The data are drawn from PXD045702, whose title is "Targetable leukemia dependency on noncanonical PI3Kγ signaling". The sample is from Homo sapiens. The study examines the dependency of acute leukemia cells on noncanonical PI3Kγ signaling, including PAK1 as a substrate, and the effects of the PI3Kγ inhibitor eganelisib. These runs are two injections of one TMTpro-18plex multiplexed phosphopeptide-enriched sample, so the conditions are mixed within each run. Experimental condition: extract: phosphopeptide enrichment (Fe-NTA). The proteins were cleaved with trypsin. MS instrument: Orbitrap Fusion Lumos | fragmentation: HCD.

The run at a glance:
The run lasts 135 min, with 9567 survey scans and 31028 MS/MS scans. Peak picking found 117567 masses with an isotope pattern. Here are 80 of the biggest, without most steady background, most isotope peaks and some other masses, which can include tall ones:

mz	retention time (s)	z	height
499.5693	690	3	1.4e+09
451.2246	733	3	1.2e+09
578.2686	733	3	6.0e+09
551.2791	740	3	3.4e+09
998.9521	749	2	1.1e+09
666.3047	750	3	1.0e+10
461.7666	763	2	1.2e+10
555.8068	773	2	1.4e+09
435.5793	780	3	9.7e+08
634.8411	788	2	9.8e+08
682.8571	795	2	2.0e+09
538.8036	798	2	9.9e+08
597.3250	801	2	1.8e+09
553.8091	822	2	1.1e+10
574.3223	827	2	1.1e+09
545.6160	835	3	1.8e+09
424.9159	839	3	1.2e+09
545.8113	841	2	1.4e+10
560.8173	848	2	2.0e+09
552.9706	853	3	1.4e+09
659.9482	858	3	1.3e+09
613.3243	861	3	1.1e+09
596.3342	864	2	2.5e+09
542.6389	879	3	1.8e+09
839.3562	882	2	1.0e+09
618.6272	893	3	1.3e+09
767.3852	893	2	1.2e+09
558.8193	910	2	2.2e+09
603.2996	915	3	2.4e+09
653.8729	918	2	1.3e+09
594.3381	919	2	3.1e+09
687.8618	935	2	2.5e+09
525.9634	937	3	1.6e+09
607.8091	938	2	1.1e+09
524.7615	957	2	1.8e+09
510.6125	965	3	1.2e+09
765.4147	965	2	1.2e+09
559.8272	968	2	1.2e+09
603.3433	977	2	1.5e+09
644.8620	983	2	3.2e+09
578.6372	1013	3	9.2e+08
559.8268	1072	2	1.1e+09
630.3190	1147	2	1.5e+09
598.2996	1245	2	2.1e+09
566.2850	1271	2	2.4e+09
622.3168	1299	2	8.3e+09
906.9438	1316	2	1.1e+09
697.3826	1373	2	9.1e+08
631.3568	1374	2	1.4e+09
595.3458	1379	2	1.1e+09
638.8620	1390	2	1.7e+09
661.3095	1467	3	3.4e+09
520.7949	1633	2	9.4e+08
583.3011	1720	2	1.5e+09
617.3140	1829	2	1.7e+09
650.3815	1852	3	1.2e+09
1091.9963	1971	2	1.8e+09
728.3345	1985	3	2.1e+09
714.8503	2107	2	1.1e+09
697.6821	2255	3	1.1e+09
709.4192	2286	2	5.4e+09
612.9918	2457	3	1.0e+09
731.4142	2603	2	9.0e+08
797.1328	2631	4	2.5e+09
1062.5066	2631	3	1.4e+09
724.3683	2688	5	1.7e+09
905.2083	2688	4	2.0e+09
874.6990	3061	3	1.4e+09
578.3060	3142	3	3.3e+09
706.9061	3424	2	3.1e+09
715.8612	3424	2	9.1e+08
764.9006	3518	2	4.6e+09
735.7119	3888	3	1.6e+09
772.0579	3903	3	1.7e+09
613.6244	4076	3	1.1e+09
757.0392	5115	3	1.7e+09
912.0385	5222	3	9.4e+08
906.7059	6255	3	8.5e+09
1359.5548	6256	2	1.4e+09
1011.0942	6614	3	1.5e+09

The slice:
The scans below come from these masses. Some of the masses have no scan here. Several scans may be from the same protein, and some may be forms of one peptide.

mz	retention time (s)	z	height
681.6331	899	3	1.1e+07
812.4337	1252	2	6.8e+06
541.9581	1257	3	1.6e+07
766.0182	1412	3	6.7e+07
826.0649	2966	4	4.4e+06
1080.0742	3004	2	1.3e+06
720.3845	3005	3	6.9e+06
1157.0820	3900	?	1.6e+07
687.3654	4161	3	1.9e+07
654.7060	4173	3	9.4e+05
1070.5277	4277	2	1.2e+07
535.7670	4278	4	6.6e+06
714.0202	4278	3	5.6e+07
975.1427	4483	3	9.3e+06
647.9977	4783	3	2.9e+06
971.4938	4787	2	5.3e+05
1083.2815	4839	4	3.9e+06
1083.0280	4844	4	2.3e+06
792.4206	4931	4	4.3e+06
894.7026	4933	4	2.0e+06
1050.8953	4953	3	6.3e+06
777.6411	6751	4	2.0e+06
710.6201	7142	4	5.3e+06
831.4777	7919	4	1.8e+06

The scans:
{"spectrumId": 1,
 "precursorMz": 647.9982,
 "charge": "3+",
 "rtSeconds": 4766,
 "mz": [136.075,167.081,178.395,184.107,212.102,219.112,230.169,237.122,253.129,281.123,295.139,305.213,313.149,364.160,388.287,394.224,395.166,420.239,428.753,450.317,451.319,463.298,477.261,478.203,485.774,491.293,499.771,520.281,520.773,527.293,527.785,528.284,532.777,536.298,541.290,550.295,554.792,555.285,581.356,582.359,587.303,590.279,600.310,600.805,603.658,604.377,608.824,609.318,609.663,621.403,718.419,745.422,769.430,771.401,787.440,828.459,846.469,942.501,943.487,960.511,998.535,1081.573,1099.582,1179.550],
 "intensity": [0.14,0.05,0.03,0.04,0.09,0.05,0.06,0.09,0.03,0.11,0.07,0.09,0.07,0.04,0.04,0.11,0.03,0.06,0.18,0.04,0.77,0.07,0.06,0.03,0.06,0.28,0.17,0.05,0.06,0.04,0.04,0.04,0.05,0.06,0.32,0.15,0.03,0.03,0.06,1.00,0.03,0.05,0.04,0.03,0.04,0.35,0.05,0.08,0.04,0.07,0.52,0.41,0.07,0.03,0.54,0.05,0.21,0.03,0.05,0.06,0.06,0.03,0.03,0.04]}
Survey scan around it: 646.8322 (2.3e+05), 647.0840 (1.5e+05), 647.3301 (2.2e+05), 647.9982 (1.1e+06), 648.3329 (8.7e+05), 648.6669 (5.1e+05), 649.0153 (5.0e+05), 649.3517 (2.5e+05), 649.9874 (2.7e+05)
Fragment ions: 136.075 = Imm-Y, 184.107 = PN-CO internal, 212.102 = PN internal, 295.139 = PNT-H2O internal, 305.213 = cleaved tag, 313.149 = PNT internal, 451.319 = y1, 463.298 = a1, 491.293 = b1, 520.281 = y6-H2O^2+, 520.773 = y6-NH3^2+, 582.359 = y2, 604.377 = b2, 718.419 = b3, 745.422 = y3, 787.440 = b4-H3PO4, 828.459 = y4-H2O, 846.469 = y4, 942.501 = y5-H2O, 943.487 = y5-NH3, 960.511 = y5, 998.535 = b6-H3PO4, 1099.582 = b7-H3PO4, 1179.550 = b7-H2O
Assignment: (+304.21)-WLNS(+79.97)PNTYMK(+304.21)
Certainty: confident
From: Gamma-adducin (ADD3, Q9UEY8)

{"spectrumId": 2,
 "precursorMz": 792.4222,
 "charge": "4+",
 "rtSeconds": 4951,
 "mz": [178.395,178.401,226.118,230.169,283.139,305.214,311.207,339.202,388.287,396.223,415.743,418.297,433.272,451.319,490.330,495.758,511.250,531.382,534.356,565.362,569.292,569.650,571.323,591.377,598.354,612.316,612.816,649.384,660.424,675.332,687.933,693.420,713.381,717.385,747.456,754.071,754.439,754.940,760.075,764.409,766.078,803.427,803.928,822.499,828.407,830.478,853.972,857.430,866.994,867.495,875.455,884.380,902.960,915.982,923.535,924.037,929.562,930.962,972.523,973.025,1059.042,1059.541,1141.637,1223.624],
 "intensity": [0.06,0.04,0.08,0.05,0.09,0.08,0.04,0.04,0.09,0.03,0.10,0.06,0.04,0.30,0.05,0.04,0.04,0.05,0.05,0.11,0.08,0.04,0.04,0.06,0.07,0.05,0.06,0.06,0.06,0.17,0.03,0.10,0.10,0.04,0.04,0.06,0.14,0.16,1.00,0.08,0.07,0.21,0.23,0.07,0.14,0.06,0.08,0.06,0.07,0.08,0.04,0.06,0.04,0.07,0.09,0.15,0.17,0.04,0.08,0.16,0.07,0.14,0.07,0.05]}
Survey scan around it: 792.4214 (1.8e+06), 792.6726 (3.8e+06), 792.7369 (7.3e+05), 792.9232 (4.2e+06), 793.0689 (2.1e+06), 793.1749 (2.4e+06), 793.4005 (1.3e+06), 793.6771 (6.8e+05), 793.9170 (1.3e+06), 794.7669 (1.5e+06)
Fragment ions: 226.118 = PGA internal, 283.139 = PAN internal, 305.214 = cleaved tag, 339.202 = PGAL internal, 396.223 = LPAN internal, 433.272 = b1, 451.319 = y1, 511.250 = PANLD internal, 534.356 = y2-CH4SO, 591.377 = TGK(+304.21) internal, 598.354 = y2, 612.316 = y8^2+, 612.816 = y8^2+ iso1, 649.384 = y3-CH4SO, 713.381 = y3, 717.385 = b4-H3PO4, 754.439 = b9-H3PO4^2+, 754.940 = b9-H3PO4^2+ iso1, 764.409 = y4-CH4SO, 803.427 = b9^2+, 803.928 = b9^2+ iso1, 828.407 = y4, 866.994 = b12-H3PO4^2+, 867.495 = b12-H3PO4^2+ iso1, 884.380 = b5-H2O, 915.982 = b12^2+, 923.535 = b13-H3PO4^2+, 924.037 = b13-H3PO4^2+ iso1, 972.523 = b13^2+, 973.025 = b13^2+ iso1, 1223.624 = y8
Assignment: (+304.21)-QNS(+79.97)TSLTGK(+304.21)PGALPANLDDM(+15.99)K(+304.21)
Certainty: tentative
Lower-ranked matches: (+304.21)-QNSTS(+79.97)LTGK(+304.21)PGALPANLDDM(+15.99)K(+304.21) (doubtful); (+304.21)-QNST(+79.97)SLTGK(+304.21)PGALPANLDDM(+15.99)K(+304.21) (doubtful)
The peaks do not settle the modification site.
From: Myocardin-related transcription factor A (MRTFA, Q969V6)

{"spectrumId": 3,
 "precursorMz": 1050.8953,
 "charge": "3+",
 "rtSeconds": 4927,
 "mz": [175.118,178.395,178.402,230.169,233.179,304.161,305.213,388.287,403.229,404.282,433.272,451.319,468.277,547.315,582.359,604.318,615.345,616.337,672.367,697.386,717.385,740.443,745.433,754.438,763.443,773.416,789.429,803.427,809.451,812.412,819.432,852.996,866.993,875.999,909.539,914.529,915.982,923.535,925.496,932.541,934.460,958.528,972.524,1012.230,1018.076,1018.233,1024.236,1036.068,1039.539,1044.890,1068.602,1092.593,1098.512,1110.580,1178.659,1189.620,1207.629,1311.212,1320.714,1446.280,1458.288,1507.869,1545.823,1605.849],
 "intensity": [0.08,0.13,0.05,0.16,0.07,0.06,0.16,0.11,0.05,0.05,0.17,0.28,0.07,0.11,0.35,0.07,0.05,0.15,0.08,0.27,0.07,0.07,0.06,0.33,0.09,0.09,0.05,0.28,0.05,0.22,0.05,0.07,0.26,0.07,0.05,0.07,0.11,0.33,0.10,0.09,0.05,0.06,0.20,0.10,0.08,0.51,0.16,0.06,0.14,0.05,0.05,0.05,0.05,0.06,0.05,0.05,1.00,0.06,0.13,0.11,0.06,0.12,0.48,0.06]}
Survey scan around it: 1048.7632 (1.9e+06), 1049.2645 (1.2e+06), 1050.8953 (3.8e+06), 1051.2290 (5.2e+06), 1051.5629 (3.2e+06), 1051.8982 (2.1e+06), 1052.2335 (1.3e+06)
Fragment ions: 305.213 = cleaved tag, 433.272 = b1, 451.319 = y1, 547.315 = b2, 582.359 = y2, 604.318 = y8^2+, 616.337 = b3-H3PO4, 697.386 = y3, 717.385 = b4-H3PO4, 754.438 = b9-H3PO4^2+, 773.416 = y12^2+, 803.427 = b9^2+, 812.412 = y4, 866.993 = b12-H3PO4^2+, 915.982 = b12^2+, 923.535 = b13-H3PO4^2+, 925.496 = y5, 972.524 = b13^2+, 1018.076 = y14^2+, 1018.233 = parent-H3PO4^3+, 1039.539 = y6, 1044.890 = parent-H2O^3+, 1068.602 = y15^2+, 1098.512 = b7-H2O, 1110.580 = y7, 1178.659 = b18-H3PO4^2+, 1189.620 = y8-H2O, 1207.629 = y8, 1320.714 = y9, 1507.869 = b9-H3PO4, 1545.823 = y12, 1605.849 = b9
Assignment: (+304.21)-QNS(+79.97)TSLTGK(+304.21)PGALPANLDDMK(+304.21)
Certainty: leaning
Lower-ranked matches: (+304.21)-QNSTS(+79.97)LTGK(+304.21)PGALPANLDDMK(+304.21) (doubtful); (+304.21)-QNST(+79.97)SLTGK(+304.21)PGALPANLDDMK(+304.21) (doubtful)
The peaks do not settle the modification site.
From: Myocardin-related transcription factor A (MRTFA, Q969V6)

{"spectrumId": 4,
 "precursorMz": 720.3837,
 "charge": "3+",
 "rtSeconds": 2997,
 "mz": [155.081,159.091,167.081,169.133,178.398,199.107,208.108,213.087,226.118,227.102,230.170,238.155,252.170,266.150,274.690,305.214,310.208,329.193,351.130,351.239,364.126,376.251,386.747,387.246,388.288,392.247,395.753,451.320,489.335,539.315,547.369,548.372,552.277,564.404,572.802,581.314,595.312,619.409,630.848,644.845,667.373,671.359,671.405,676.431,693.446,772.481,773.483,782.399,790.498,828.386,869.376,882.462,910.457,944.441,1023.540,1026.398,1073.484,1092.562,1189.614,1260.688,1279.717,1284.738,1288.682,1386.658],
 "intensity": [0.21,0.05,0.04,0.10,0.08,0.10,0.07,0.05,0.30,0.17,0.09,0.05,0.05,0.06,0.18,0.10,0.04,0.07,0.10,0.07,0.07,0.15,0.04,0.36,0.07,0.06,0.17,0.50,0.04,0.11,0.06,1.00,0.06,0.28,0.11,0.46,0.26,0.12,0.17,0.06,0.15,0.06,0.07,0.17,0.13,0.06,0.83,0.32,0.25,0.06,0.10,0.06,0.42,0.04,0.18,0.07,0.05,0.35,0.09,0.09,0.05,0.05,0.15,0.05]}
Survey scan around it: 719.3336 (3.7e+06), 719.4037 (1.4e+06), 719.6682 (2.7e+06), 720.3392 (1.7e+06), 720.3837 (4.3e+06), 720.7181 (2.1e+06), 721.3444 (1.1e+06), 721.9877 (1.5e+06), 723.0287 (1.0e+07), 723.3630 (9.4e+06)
Fragment ions: 155.081 = PG internal, 226.118 = PGA internal, 274.690 = y2^2+, 305.214 = cleaved tag, 310.208 = y3^2+, 364.126 = S(+79.97)PV internal, 376.251 = b1, 387.246 = y5^2+, 451.320 = y1, 539.315 = b2, 548.372 = y2, 619.409 = y3, 667.373 = b3, 676.431 = y4, 773.483 = y5, 782.399 = b4, 882.462 = a5, 910.457 = b5, 1023.540 = b6, 1092.562 = b7-H3PO4, 1189.614 = b8-H3PO4, 1288.682 = b9-H3PO4, 1386.658 = b9
Assignment: (+304.21)-AYQDQIS(+79.97)PVPGAPK(+304.21)
Certainty: confident
From: Myocardin-related transcription factor A (MRTFA, Q969V6)

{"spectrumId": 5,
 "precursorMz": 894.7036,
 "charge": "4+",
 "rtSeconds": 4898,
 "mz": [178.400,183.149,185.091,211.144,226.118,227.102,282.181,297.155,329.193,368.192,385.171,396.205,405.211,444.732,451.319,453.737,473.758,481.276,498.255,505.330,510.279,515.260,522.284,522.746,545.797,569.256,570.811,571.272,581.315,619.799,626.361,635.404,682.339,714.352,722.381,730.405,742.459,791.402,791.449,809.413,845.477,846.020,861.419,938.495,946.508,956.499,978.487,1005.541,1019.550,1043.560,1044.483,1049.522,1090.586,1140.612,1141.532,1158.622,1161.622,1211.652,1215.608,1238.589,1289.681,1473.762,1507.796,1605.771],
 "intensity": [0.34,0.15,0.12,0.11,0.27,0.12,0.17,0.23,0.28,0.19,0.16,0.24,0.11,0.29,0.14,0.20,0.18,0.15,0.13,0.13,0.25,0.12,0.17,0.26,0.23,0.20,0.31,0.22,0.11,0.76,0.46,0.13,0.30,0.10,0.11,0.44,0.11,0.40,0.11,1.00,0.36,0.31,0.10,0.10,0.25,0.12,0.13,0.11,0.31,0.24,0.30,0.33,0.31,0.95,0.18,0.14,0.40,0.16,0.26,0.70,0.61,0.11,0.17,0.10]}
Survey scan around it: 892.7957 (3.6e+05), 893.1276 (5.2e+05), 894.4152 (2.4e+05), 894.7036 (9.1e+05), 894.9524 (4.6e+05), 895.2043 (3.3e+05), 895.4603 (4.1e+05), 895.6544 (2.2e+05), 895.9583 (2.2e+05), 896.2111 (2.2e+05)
Fragment ions: 183.149 = PL-CO internal, 185.091 = SP internal, 211.144 = PL internal, 226.118 = QP internal, 282.181 = PLA internal, 297.155 = AQP internal, 329.193 = y3, 368.192 = AAQP internal, 385.171 = PSAE internal, 473.758 = y10-H3PO4^2+, 481.276 = PLAAQ internal, 498.255 = PSAEL internal, 505.330 = b2, 522.284 = y11-H3PO4^2+, 522.746 = y10^2+, 569.256 = PSPSAE internal, 570.811 = y12-H3PO4^2+, 571.272 = y11^2+, 619.799 = y12^2+, 626.361 = y6, 722.381 = b4, 791.402 = b5-H2O, 809.413 = b5, 946.508 = y10-H3PO4, 1019.550 = b7, 1043.560 = y11-H3PO4, 1044.483 = y10, 1090.586 = b8, 1140.612 = y12-H3PO4, 1141.532 = y11, 1161.622 = b9, 1211.652 = y13-H3PO4, 1238.589 = y12, 1289.681 = b10, 1473.762 = b12, 1507.796 = y16-H3PO4, 1605.771 = y16
Assignment: (+304.21)-TVC(+57.02)GSPLAAQPSPSAELPQAAPPPPGS(+79.97)PSLPGR
Certainty: fairly confident
From: Myocardin-related transcription factor A (MRTFA, Q969V6)

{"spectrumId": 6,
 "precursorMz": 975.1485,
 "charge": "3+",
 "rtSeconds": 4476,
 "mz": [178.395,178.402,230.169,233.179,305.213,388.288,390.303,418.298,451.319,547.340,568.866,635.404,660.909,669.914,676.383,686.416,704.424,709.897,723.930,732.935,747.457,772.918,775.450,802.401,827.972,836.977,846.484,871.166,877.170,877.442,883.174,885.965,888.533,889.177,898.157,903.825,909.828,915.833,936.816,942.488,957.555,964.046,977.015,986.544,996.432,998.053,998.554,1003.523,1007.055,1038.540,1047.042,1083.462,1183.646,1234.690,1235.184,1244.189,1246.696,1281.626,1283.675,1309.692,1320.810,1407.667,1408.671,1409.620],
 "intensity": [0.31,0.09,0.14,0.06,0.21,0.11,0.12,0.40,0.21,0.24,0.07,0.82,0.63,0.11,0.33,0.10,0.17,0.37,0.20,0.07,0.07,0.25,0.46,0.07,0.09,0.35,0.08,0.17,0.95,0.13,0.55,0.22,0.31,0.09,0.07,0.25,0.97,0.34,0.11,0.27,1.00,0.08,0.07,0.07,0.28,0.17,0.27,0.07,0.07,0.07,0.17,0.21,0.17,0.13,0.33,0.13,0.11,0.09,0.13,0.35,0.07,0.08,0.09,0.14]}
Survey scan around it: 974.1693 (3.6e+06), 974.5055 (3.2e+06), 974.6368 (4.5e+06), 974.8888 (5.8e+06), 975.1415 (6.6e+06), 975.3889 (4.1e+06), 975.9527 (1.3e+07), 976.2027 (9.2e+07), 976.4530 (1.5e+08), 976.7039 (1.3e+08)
Fragment ions: 305.213 = cleaved tag, 390.303 = a1, 418.298 = b1, 451.319 = y1, 547.340 = b2, 568.866 = y5-H3PO4^2+, 635.404 = y3, 660.909 = y7-H3PO4^2+, 676.383 = b3, 704.424 = y4-H3PO4, 709.897 = y7^2+, 747.457 = a4, 772.918 = y9-H3PO4^2+, 775.450 = b4, 802.401 = y4, 885.965 = y11-H3PO4^2+, 888.533 = b5, 942.488 = parent-H3PO4^3+, 957.555 = b6-H3PO4, 1183.646 = b8-H3PO4, 1281.626 = b8, 1320.810 = y7-H3PO4, 1407.667 = b10-H3PO4, 1408.671 = b10-H3PO4 iso1
Assignment: (+304.21)-IEEVLS(+79.97)PEGS(+79.97)PSK(+304.21)S(+79.97)PSK(+304.21)
Certainty: confident
From: Gamma-adducin (ADD3, Q9UEY8)

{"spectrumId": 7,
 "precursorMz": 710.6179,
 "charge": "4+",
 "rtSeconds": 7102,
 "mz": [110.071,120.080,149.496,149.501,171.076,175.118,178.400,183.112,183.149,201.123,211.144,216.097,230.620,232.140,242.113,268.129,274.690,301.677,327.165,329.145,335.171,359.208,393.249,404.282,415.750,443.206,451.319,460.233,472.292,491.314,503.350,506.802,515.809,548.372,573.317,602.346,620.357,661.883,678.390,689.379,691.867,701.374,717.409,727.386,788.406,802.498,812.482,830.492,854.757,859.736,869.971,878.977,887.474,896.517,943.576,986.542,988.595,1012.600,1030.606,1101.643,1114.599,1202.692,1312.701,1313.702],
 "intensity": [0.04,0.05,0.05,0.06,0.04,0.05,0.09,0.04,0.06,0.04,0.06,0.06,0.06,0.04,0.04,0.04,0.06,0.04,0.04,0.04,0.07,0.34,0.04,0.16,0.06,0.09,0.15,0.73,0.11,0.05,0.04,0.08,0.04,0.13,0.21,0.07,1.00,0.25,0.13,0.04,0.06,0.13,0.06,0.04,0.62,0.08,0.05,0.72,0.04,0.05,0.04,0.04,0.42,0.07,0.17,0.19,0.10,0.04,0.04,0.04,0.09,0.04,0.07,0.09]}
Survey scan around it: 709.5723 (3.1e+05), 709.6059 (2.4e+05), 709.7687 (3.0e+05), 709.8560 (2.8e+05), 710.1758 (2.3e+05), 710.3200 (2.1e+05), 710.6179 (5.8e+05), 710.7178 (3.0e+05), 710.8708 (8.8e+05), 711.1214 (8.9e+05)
Fragment ions: 175.118 = y1, 183.112 = LS-H2O internal, 183.149 = PL-CO internal, 201.123 = LS internal, 211.144 = PL internal, 216.097 = SQ internal, 230.620 = y4^2+, 232.140 = y2, 327.165 = PTQ internal, 404.282 = b1, 443.206 = y4-NH3, 460.233 = y4, 491.314 = b2, 573.317 = y5, 602.346 = b3-H2O, 620.357 = b3, 701.374 = y6, 717.409 = b4, 788.406 = y7, 802.498 = a5, 812.482 = b5-H2O, 830.492 = b5, 887.474 = y8, 943.576 = b6, 986.542 = y9, 1012.600 = b7-H2O, 1030.606 = b7, 1101.643 = b8, 1114.599 = y10, 1202.692 = b9, 1312.701 = y12, 1313.702 = y12 iso1
Assignment: (+304.21)-VSEPLLSATSAS(+79.97)PTQVVSQLPMGR
Certainty: leaning
Lower-ranked matches: (+304.21)-VSEPLLSATS(+79.97)ASPTQVVSQLPMGR (doubtful)
The peaks do not settle the modification site.
From: Myocardin-related transcription factor A (MRTFA, Q969V6)

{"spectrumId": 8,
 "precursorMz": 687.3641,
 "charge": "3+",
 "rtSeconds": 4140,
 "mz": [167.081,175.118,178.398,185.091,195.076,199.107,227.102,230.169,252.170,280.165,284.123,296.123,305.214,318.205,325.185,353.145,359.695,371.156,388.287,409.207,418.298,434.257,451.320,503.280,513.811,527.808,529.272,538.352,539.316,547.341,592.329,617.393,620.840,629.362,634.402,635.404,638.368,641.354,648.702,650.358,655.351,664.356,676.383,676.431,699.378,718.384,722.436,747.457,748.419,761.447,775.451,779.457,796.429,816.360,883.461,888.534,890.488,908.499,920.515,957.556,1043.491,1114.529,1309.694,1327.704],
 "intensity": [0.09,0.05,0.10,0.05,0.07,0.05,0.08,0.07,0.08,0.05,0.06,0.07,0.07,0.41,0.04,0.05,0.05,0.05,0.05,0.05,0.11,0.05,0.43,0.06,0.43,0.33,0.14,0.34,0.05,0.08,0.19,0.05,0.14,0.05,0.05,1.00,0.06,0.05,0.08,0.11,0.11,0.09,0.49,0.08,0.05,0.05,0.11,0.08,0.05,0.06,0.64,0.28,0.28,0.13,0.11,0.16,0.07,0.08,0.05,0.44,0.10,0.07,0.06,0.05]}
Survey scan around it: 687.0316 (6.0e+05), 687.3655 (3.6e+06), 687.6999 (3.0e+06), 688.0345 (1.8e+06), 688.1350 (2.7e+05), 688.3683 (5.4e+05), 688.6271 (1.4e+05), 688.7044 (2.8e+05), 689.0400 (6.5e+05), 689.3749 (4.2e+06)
Relative to scan 6, this peptide measures about 863.35 Da lighter. Recurring here: that scan's b1, b2, b3, b4, b5, y1 and y3.
Fragment ions: 167.081 = SP-H2O internal, 185.091 = SP internal, 199.107 = PE-CO internal, 227.102 = PE internal, 284.123 = PEG internal, 305.214 = cleaved tag, 318.205 = y3^2+, 371.156 = PEGS internal, 418.298 = b1, 451.320 = y1, 503.280 = y7^2+, 538.352 = y2, 547.341 = b2, 617.393 = y3-H2O, 635.404 = y3, 676.383 = b3, 722.436 = y4, 747.457 = a4, 761.447 = y5-H2O, 775.451 = b4, 779.457 = y5, 888.534 = b5, 890.488 = y6-H2O, 908.499 = y6, 957.556 = b6-H3PO4, 1327.704 = b10-H3PO4
Assignment: (+304.21)-IEEVLS(+79.97)PEGSPSK(+304.21)
Certainty: confident
From: Gamma-adducin (ADD3, Q9UEY8)

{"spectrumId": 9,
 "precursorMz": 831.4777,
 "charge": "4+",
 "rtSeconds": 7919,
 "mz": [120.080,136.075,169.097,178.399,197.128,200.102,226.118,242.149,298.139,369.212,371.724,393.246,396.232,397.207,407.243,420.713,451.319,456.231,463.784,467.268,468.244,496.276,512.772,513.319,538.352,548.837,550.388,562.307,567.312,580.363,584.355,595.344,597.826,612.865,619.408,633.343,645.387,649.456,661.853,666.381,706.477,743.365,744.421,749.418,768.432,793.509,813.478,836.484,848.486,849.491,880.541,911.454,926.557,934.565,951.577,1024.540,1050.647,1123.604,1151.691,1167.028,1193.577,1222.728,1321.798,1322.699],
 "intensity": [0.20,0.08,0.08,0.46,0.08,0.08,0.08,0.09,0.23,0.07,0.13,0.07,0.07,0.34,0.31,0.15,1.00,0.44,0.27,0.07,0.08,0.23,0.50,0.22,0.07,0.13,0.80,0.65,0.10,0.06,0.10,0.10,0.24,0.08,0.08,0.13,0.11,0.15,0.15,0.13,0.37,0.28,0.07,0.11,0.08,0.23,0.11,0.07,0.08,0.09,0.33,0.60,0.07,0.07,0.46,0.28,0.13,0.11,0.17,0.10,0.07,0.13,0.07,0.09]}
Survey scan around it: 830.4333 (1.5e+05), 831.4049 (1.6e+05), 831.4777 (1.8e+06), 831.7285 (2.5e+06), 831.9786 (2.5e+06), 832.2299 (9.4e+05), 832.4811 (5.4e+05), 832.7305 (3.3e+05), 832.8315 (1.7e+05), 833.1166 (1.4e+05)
Fragment ions: 169.097 = PA internal, 200.102 = AAG internal, 226.118 = GPA internal, 242.149 = VAA internal, 298.139 = PAE internal, 397.207 = PAEV internal, 451.319 = y1, 496.276 = PAEVV internal, 550.388 = y2, 595.344 = PAEVVV internal, 645.387 = b4-H3PO4, 649.456 = y3, 706.477 = y4, 743.365 = b4, 793.509 = y5, 813.478 = b6-H3PO4, 880.541 = y6, 911.454 = b6, 926.557 = b7-H3PO4, 951.577 = y7, 1024.540 = b7, 1050.647 = y8, 1123.604 = b8, 1151.691 = y9, 1222.728 = y10, 1321.798 = y11, 1322.699 = b11
Assignment: (+304.21)-LS(+79.97)TGPALVAAGLAPAEVVVATVASSGVVK(+304.21)
Certainty: leaning
Lower-ranked matches: (+304.21)-LST(+79.97)GPALVAAGLAPAEVVVATVASSGVVK(+304.21) (doubtful)
The peaks do not settle the modification site.
From: Myocardin-related transcription factor A (MRTFA, Q969V6)

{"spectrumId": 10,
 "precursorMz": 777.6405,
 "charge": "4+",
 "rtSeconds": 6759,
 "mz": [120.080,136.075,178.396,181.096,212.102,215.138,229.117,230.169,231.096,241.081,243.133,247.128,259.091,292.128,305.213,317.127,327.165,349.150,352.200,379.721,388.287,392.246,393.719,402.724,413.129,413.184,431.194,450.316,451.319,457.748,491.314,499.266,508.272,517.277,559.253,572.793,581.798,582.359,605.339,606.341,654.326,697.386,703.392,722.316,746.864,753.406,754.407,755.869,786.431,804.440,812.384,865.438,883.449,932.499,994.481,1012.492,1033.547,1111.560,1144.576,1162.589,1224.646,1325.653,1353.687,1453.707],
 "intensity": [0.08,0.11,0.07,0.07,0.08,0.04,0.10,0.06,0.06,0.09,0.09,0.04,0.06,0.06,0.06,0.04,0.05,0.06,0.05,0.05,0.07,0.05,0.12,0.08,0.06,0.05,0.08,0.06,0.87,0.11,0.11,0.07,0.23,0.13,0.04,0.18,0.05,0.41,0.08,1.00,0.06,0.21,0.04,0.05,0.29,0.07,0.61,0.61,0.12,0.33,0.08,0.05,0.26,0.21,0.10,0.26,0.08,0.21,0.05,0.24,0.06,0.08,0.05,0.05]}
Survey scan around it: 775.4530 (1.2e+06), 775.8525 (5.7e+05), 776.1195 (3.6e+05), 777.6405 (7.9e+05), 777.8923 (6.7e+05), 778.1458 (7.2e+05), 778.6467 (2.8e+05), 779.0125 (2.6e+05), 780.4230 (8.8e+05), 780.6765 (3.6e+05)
Fragment ions: 136.075 = Imm-Y, 215.138 = IE-CO internal, 229.117 = VE internal, 231.096 = TE internal, 241.081 = EE-H2O internal, 243.133 = IE internal, 259.091 = EE internal, 292.128 = YQ internal, 305.213 = cleaved tag, 317.127 = QGM internal, 327.165 = PTQ internal, 349.150 = YQG internal, 392.246 = b1, 431.194 = GMIE internal, 451.319 = y1, 491.314 = b2, 582.359 = y2, 606.341 = b3, 697.386 = y3, 703.392 = b4, 754.407 = y4, 786.431 = b5-H2O, 804.440 = b5, 865.438 = y5-H2O, 883.449 = y5, 932.499 = b6, 994.481 = y6-H2O, 1012.492 = y6, 1033.547 = b7, 1111.560 = y7, 1144.576 = b8-H2O, 1162.589 = b8, 1224.646 = y8, 1325.653 = b9, 1353.687 = y9, 1453.707 = b10
Assignment: (+304.21)-SVDPTQTEYQGMIEIVEEGDMK(+304.21)
Certainty: confident
From: Cold shock domain-containing protein E1 (CSDE1, O75534)

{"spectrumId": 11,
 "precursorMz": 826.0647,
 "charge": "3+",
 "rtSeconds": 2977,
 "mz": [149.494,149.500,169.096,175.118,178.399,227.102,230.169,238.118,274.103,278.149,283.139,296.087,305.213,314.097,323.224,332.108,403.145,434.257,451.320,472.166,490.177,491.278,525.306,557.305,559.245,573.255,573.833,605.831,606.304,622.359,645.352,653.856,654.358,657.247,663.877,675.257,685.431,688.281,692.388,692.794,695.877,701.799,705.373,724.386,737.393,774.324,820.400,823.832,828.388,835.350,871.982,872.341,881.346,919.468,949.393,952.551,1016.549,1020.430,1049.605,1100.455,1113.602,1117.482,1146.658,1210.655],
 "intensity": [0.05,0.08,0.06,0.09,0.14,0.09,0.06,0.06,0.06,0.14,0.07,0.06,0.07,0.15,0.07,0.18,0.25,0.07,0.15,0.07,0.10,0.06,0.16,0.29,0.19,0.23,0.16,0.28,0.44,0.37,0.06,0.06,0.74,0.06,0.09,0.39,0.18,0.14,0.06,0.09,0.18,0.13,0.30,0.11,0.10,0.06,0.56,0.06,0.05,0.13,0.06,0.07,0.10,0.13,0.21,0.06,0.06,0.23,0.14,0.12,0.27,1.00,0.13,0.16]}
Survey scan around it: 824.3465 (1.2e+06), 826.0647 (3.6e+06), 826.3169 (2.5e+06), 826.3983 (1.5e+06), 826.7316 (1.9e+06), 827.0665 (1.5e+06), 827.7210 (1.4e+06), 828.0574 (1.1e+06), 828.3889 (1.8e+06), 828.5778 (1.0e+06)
Fragment ions: 274.103 = SDA internal, 305.213 = cleaved tag, 314.097 = b3-H2O, 332.108 = b3, 403.145 = b4, 451.320 = y1, 472.166 = b5-H2O, 490.177 = b5, 525.306 = y7-CH4SO^2+, 557.305 = y7^2+, 573.833 = y8-CH4SO^2+, 605.831 = y8^2+, 622.359 = y9-CH4SO^2+, 645.352 = y9-H2O^2+, 654.358 = y9^2+, 657.247 = b7-H2O, 675.257 = b7, 685.431 = y3, 695.877 = y10-H3PO4^2+, 774.324 = b8, 952.551 = y6-CH4SO, 1016.549 = y6, 1049.605 = y7-CH4SO, 1113.602 = y7, 1146.658 = y8-CH4SO, 1210.655 = y8
Assignment: (+42.01)-SSDASQGVITT(+79.97)PPPPSM(+15.99)PHK(+304.21)
Certainty: fairly confident
From: Gamma-adducin (ADD3, Q9UEY8)

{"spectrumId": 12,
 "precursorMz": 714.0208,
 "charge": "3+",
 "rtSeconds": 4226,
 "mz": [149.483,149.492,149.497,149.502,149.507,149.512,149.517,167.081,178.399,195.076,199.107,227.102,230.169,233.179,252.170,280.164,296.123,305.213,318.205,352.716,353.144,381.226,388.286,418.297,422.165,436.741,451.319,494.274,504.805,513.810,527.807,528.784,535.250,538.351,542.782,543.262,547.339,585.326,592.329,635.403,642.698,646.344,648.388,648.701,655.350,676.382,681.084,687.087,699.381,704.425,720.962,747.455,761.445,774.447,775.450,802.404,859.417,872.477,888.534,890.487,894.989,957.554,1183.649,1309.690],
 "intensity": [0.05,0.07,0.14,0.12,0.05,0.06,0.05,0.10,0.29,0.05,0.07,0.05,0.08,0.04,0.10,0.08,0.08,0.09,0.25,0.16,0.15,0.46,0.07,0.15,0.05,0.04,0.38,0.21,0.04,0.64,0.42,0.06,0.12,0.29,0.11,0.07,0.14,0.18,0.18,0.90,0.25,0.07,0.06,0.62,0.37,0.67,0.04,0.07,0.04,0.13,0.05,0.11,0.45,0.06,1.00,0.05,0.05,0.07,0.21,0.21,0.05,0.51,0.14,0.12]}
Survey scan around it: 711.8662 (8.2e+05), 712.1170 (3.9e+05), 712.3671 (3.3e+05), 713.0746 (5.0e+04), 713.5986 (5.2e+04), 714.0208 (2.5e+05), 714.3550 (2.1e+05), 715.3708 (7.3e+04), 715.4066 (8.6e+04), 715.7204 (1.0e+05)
Compared with scan 8, this peptide measures about 79.97 Da heavier. Recurring here: scan 8's b2, b3, b4, b5, y1, y2, y3 and y3^2+. Shifted by that mass, divided by the ion's charge: scan 8's y4 to 802.404, y5 to 859.417, y7^2+ to 543.262.
Fragment ions: 199.107 = PE-CO internal, 227.102 = PE internal, 305.213 = cleaved tag, 318.205 = y3^2+, 352.716 = y4-H3PO4^2+, 381.226 = y5-H3PO4^2+, 418.297 = b1, 451.319 = y1, 494.274 = y7-H3PO4^2+, 538.351 = y2, 543.262 = y7^2+, 547.339 = b2, 635.403 = y3, 648.388 = a3, 676.382 = b3, 704.425 = y4-H3PO4, 747.455 = a4, 761.445 = y5-H3PO4, 775.450 = b4, 802.404 = y4, 859.417 = y5, 888.534 = b5, 890.487 = y6-H3PO4, 957.554 = b6-H3PO4, 1183.649 = b8-H3PO4
Assignment: (+304.21)-IEEVLS(+79.97)PEGS(+79.97)PSK(+304.21)
Certainty: confident
From: Gamma-adducin (ADD3, Q9UEY8)

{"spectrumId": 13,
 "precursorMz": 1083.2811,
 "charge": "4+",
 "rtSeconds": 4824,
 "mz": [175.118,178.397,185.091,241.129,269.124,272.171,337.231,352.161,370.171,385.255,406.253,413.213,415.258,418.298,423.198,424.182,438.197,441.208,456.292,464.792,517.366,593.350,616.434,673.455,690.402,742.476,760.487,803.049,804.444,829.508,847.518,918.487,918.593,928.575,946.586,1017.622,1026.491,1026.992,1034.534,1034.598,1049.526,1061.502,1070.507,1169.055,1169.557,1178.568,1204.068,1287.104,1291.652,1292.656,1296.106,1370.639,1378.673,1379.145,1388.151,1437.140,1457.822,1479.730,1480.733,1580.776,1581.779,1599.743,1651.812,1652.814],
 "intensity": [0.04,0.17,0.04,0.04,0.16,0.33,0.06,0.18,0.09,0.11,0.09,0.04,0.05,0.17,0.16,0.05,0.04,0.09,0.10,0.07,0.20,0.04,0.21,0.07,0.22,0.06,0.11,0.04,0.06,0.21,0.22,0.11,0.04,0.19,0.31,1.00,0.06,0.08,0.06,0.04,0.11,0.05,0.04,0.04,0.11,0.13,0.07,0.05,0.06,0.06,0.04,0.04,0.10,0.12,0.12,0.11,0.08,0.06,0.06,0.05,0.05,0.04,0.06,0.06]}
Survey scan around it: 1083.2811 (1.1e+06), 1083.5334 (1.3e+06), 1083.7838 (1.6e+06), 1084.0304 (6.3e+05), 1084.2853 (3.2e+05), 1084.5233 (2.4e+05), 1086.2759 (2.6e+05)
Fragment ions: 175.118 = y1, 185.091 = PS internal, 269.124 = PGN internal, 272.171 = y2, 370.171 = PGNT internal, 385.255 = y3, 418.298 = b1, 441.208 = PGNTA internal, 456.292 = y4, 517.366 = b2, 593.350 = y5, 616.434 = b3, 673.455 = b4, 690.402 = y6, 742.476 = b5-H2O, 760.487 = b5, 804.444 = y7, 829.508 = b6-H2O, 847.518 = b6, 918.487 = y8, 918.593 = a7, 928.575 = b7-H2O, 946.586 = b7, 1017.622 = b8, 1026.491 = y19^2+, 1026.992 = y19^2+ iso1, 1049.526 = y9, 1061.502 = y20-NH3^2+, 1169.055 = y22^2+, 1169.557 = y22^2+ iso1, 1178.568 = y10, 1291.652 = y11, 1292.656 = y11 iso1, 1378.673 = y12, 1457.822 = b13, 1479.730 = y13, 1480.733 = y13 iso1, 1580.776 = y14, 1581.779 = y14 iso1, 1651.812 = y15, 1652.814 = y15 iso1
Assignment: (+304.21)-IVVGSSVAPGNTAPSPSS(+79.97)PTSPTSDATTSLEMNNPHAIPR with an M+1 precursor
Certainty: tentative
Lower-ranked matches: (+304.21)-IVVGSSVAPGNTAPS(+79.97)PSSPTSPTSDATTSLEMNNPHAIPR with an M+1 precursor (tentative); (+304.21)-IVVGSSVAPGNTAPSPS(+79.97)SPTSPTSDATTSLEMNNPHAIPR with an M+1 precursor (doubtful); (+304.21)-IVVGSSVAPGNTAPSPSSPTS(+79.97)PTSDATTSLEMNNPHAIPR with an M+1 precursor (doubtful)
The peaks do not settle the modification site.
From: Protein numb homolog (NUMB, P49757)

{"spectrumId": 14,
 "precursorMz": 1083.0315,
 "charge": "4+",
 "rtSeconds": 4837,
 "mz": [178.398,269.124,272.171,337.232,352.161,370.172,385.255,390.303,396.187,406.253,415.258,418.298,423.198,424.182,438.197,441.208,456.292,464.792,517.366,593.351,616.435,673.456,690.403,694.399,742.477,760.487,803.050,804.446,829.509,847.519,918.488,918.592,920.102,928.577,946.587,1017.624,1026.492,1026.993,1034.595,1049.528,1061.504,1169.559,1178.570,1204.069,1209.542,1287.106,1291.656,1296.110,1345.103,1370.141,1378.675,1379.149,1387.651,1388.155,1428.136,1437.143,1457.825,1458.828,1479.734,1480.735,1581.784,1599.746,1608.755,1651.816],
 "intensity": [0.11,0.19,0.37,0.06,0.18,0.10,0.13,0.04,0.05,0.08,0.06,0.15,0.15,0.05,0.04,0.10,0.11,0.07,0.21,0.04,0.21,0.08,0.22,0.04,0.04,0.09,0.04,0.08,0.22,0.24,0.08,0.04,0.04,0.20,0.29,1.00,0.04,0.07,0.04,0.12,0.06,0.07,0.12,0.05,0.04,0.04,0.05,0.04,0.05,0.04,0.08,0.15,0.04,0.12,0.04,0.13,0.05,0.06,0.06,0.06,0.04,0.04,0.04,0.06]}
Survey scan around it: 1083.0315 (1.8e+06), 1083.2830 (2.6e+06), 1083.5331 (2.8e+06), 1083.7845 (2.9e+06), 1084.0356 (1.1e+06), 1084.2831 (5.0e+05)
Fragment ions: 269.124 = PGN internal, 272.171 = y2, 370.172 = PGNT internal, 385.255 = y3, 390.303 = a1, 418.298 = b1, 441.208 = PGNTA internal, 456.292 = y4, 517.366 = b2, 593.351 = y5, 616.435 = b3, 673.456 = b4, 690.403 = y6, 742.477 = b5-H2O, 760.487 = b5, 804.446 = y7, 829.509 = b6-H2O, 847.519 = b6, 918.488 = y8, 918.592 = a7, 928.577 = b7-H2O, 946.587 = b7, 1017.624 = b8, 1026.492 = y19^2+, 1026.993 = y19^2+ iso1, 1049.528 = y9, 1061.504 = y20-NH3^2+, 1178.570 = y10, 1204.069 = y23-NH3^2+, 1291.656 = y11, 1296.110 = y25-NH3^2+, 1378.675 = y12, 1387.651 = y27-H3PO4^2+, 1388.155 = y27-H3PO4^2+ iso1, 1428.136 = y27-NH3^2+, 1457.825 = b13, 1458.828 = b13 iso1, 1479.734 = y13, 1480.735 = y13 iso1, 1651.816 = y15
Assignment: (+304.21)-IVVGSSVAPGNTAPS(+79.97)PSSPTSPTSDATTSLEMNNPHAIPR
Certainty: doubtful
Lower-ranked matches: (+304.21)-IVVGSSVAPGNTAPSPSSPTS(+79.97)PTSDATTSLEMNNPHAIPR (doubtful); (+304.21)-IVVGSSVAPGNTAPSPSS(+79.97)PTSPTSDATTSLEMNNPHAIPR (doubtful); (+304.21)-IVVGSSVAPGNTAPSPS(+79.97)SPTSPTSDATTSLEMNNPHAIPR (doubtful)
The peaks do not settle the modification site.
From: Protein numb homolog (NUMB, P49757)

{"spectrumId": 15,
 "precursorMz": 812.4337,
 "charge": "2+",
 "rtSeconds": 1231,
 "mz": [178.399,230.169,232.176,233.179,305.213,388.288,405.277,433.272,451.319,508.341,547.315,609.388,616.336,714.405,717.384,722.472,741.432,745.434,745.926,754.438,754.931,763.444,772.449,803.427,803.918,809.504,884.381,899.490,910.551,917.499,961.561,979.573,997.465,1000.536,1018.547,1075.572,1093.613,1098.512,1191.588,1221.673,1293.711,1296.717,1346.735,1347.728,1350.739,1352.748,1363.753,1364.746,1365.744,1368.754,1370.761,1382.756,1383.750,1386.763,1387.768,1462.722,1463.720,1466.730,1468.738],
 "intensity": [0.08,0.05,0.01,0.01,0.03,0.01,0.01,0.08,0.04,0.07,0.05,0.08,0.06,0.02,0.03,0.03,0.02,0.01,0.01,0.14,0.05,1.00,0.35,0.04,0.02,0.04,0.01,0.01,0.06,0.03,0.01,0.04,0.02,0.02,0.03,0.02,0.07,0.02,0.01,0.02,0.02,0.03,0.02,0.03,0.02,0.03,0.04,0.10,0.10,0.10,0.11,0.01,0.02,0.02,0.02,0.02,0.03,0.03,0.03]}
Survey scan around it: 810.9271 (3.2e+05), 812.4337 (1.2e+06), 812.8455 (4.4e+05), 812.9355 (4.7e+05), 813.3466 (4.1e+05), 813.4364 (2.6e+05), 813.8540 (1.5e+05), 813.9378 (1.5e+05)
Fragment ions: 305.213 = cleaved tag, 405.277 = a1, 433.272 = b1, 451.319 = y1, 508.341 = y2, 547.315 = b2, 609.388 = y3, 616.336 = b3-H3PO4, 717.384 = b4-H3PO4, 722.472 = y4, 763.444 = parent-H3PO4^2+, 803.427 = parent-H2O^2+, 803.918 = parent-NH3^2+, 809.504 = y5, 884.381 = b5-H2O, 910.551 = y6, 917.499 = b6-H3PO4, 979.573 = y7-H3PO4, 997.465 = b6-H2O, 1018.547 = b7-H3PO4, 1075.572 = b8-H3PO4, 1093.613 = y8-H3PO4, 1098.512 = b7-H2O, 1191.588 = y8
Assignment: (+304.21)-QNS(+79.97)TSLTGK(+304.21)
Certainty: confident
From: Myocardin-related transcription factor A (MRTFA, Q969V6)

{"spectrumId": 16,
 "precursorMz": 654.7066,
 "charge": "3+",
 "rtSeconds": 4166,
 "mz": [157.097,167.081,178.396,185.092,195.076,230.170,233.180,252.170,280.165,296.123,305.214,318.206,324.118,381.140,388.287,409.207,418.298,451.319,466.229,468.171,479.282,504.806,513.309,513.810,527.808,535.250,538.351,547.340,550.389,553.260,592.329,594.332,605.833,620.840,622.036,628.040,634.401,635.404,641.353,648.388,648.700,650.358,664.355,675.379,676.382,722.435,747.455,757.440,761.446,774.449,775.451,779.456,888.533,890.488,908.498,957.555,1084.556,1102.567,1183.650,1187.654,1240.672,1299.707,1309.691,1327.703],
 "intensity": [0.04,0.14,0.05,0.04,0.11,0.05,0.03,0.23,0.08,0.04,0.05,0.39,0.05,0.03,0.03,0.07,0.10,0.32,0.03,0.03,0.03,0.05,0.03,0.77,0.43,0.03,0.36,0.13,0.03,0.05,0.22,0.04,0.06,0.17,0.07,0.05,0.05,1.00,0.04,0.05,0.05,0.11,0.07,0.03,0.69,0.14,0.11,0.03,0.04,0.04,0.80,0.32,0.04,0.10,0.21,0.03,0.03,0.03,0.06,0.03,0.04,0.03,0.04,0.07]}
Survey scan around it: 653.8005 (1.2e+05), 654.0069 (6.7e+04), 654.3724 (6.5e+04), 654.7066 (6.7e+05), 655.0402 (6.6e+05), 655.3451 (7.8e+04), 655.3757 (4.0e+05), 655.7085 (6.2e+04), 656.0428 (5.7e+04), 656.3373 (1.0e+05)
Compared with scan 8, this peptide measures about 97.97 Da lighter. The peaks in common include that scan's b5, y1, y2, y3, y3^2+, y4, y5 and y6.
Fragment ions: 157.097 = SP-CO internal, 167.081 = S(-18.01)P internal, 185.092 = SP internal, 280.165 = LS(-18.01)P internal, 296.123 = S(-18.01)PE internal, 305.214 = cleaved tag, 318.206 = y3^2+, 409.207 = LS(-18.01)PE internal, 418.298 = b1, 451.319 = y1, 538.351 = y2, 547.340 = b2, 594.332 = y9^2+, 635.404 = y3, 648.388 = a3, 648.700 = parent-H2O^3+, 676.382 = b3, 722.435 = y4, 747.455 = a4, 757.440 = b4-H2O, 761.446 = y5-H2O, 775.451 = b4, 779.456 = y5, 888.533 = b5, 890.488 = y6-H2O, 908.498 = y6, 957.555 = b6, 1183.650 = b8, 1187.654 = y9, 1240.672 = b9, 1299.707 = a10, 1309.691 = b10-H2O, 1327.703 = b10
Assignment: (+304.21)-IEEVLS(-18.01)PEGSPSK(+304.21)
Certainty: fairly confident
From: Gamma-adducin (ADD3, Q9UEY8)

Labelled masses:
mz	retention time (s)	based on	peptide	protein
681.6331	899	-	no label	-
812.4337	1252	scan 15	(+304.21)-QNS(+79.97)TSLTGK(+304.21)	MRTFA
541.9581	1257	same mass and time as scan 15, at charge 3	(+304.21)-QNS(+79.97)TSLTGK(+304.21)	MRTFA
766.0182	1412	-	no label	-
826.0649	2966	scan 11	(+42.01)-SSDASQGVITT(+79.97)PPPPSM(+15.99)PHK(+304.21)	ADD3
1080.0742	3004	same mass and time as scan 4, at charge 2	(+304.21)-AYQDQIS(+79.97)PVPGAPK(+304.21)	MRTFA
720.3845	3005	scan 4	(+304.21)-AYQDQIS(+79.97)PVPGAPK(+304.21)	MRTFA
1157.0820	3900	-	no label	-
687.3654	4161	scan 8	(+304.21)-IEEVLS(+79.97)PEGSPSK(+304.21)	ADD3
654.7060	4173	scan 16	(+304.21)-IEEVLS(-18.01)PEGSPSK(+304.21)	ADD3
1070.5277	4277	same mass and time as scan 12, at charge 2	(+304.21)-IEEVLS(+79.97)PEGS(+79.97)PSK(+304.21)	ADD3
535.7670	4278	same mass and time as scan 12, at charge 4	(+304.21)-IEEVLS(+79.97)PEGS(+79.97)PSK(+304.21)	ADD3
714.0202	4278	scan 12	(+304.21)-IEEVLS(+79.97)PEGS(+79.97)PSK(+304.21)	ADD3
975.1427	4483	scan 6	(+304.21)-IEEVLS(+79.97)PEGS(+79.97)PSK(+304.21)S(+79.97)PSK(+304.21)	ADD3
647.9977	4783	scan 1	(+304.21)-WLNS(+79.97)PNTYMK(+304.21)	ADD3
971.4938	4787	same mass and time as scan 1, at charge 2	(+304.21)-WLNS(+79.97)PNTYMK(+304.21)	ADD3
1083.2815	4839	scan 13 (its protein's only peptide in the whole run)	(+304.21)-IVVGSSVAPGNTAPSPSS(+79.97)PTSPTSDATTSLEMNNPHAIPR with an M+1 precursor (site uncertain)	NUMB (rests on one peptide)
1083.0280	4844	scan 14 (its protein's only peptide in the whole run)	(+304.21)-IVVGSSVAPGNTAPS(+79.97)PSSPTSPTSDATTSLEMNNPHAIPR (site uncertain)	NUMB (rests on one peptide)
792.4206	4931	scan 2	(+304.21)-QNS(+79.97)TSLTGK(+304.21)PGALPANLDDM(+15.99)K(+304.21) (site uncertain)	MRTFA
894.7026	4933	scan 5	(+304.21)-TVC(+57.02)GSPLAAQPSPSAELPQAAPPPPGS(+79.97)PSLPGR	MRTFA
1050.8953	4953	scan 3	(+304.21)-QNS(+79.97)TSLTGK(+304.21)PGALPANLDDMK(+304.21) (site uncertain)	MRTFA
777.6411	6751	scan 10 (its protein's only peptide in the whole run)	(+304.21)-SVDPTQTEYQGMIEIVEEGDMK(+304.21)	CSDE1 (rests on one peptide)
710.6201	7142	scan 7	(+304.21)-VSEPLLSATSAS(+79.97)PTQVVSQLPMGR (site uncertain)	MRTFA
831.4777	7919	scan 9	(+304.21)-LS(+79.97)TGPALVAAGLAPAEVVVATVASSGVVK(+304.21) (site uncertain)	MRTFA

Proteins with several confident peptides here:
- Scans 1, 6, 8, 11, 12 and 16: 4 peptides of Gamma-adducin (ADD3, Q9UEY8). These scans cover residues 2-21, 439-448 and 668-684 of its 706 residues.
- Scans 2, 3, 4, 5, 7, 9 and 15: 6 peptides of Myocardin-related transcription factor A (MRTFA, Q969V6). These scans cover residues 145-168, 331-351, 379-392, 415-443 and 781-813 of its 931 residues.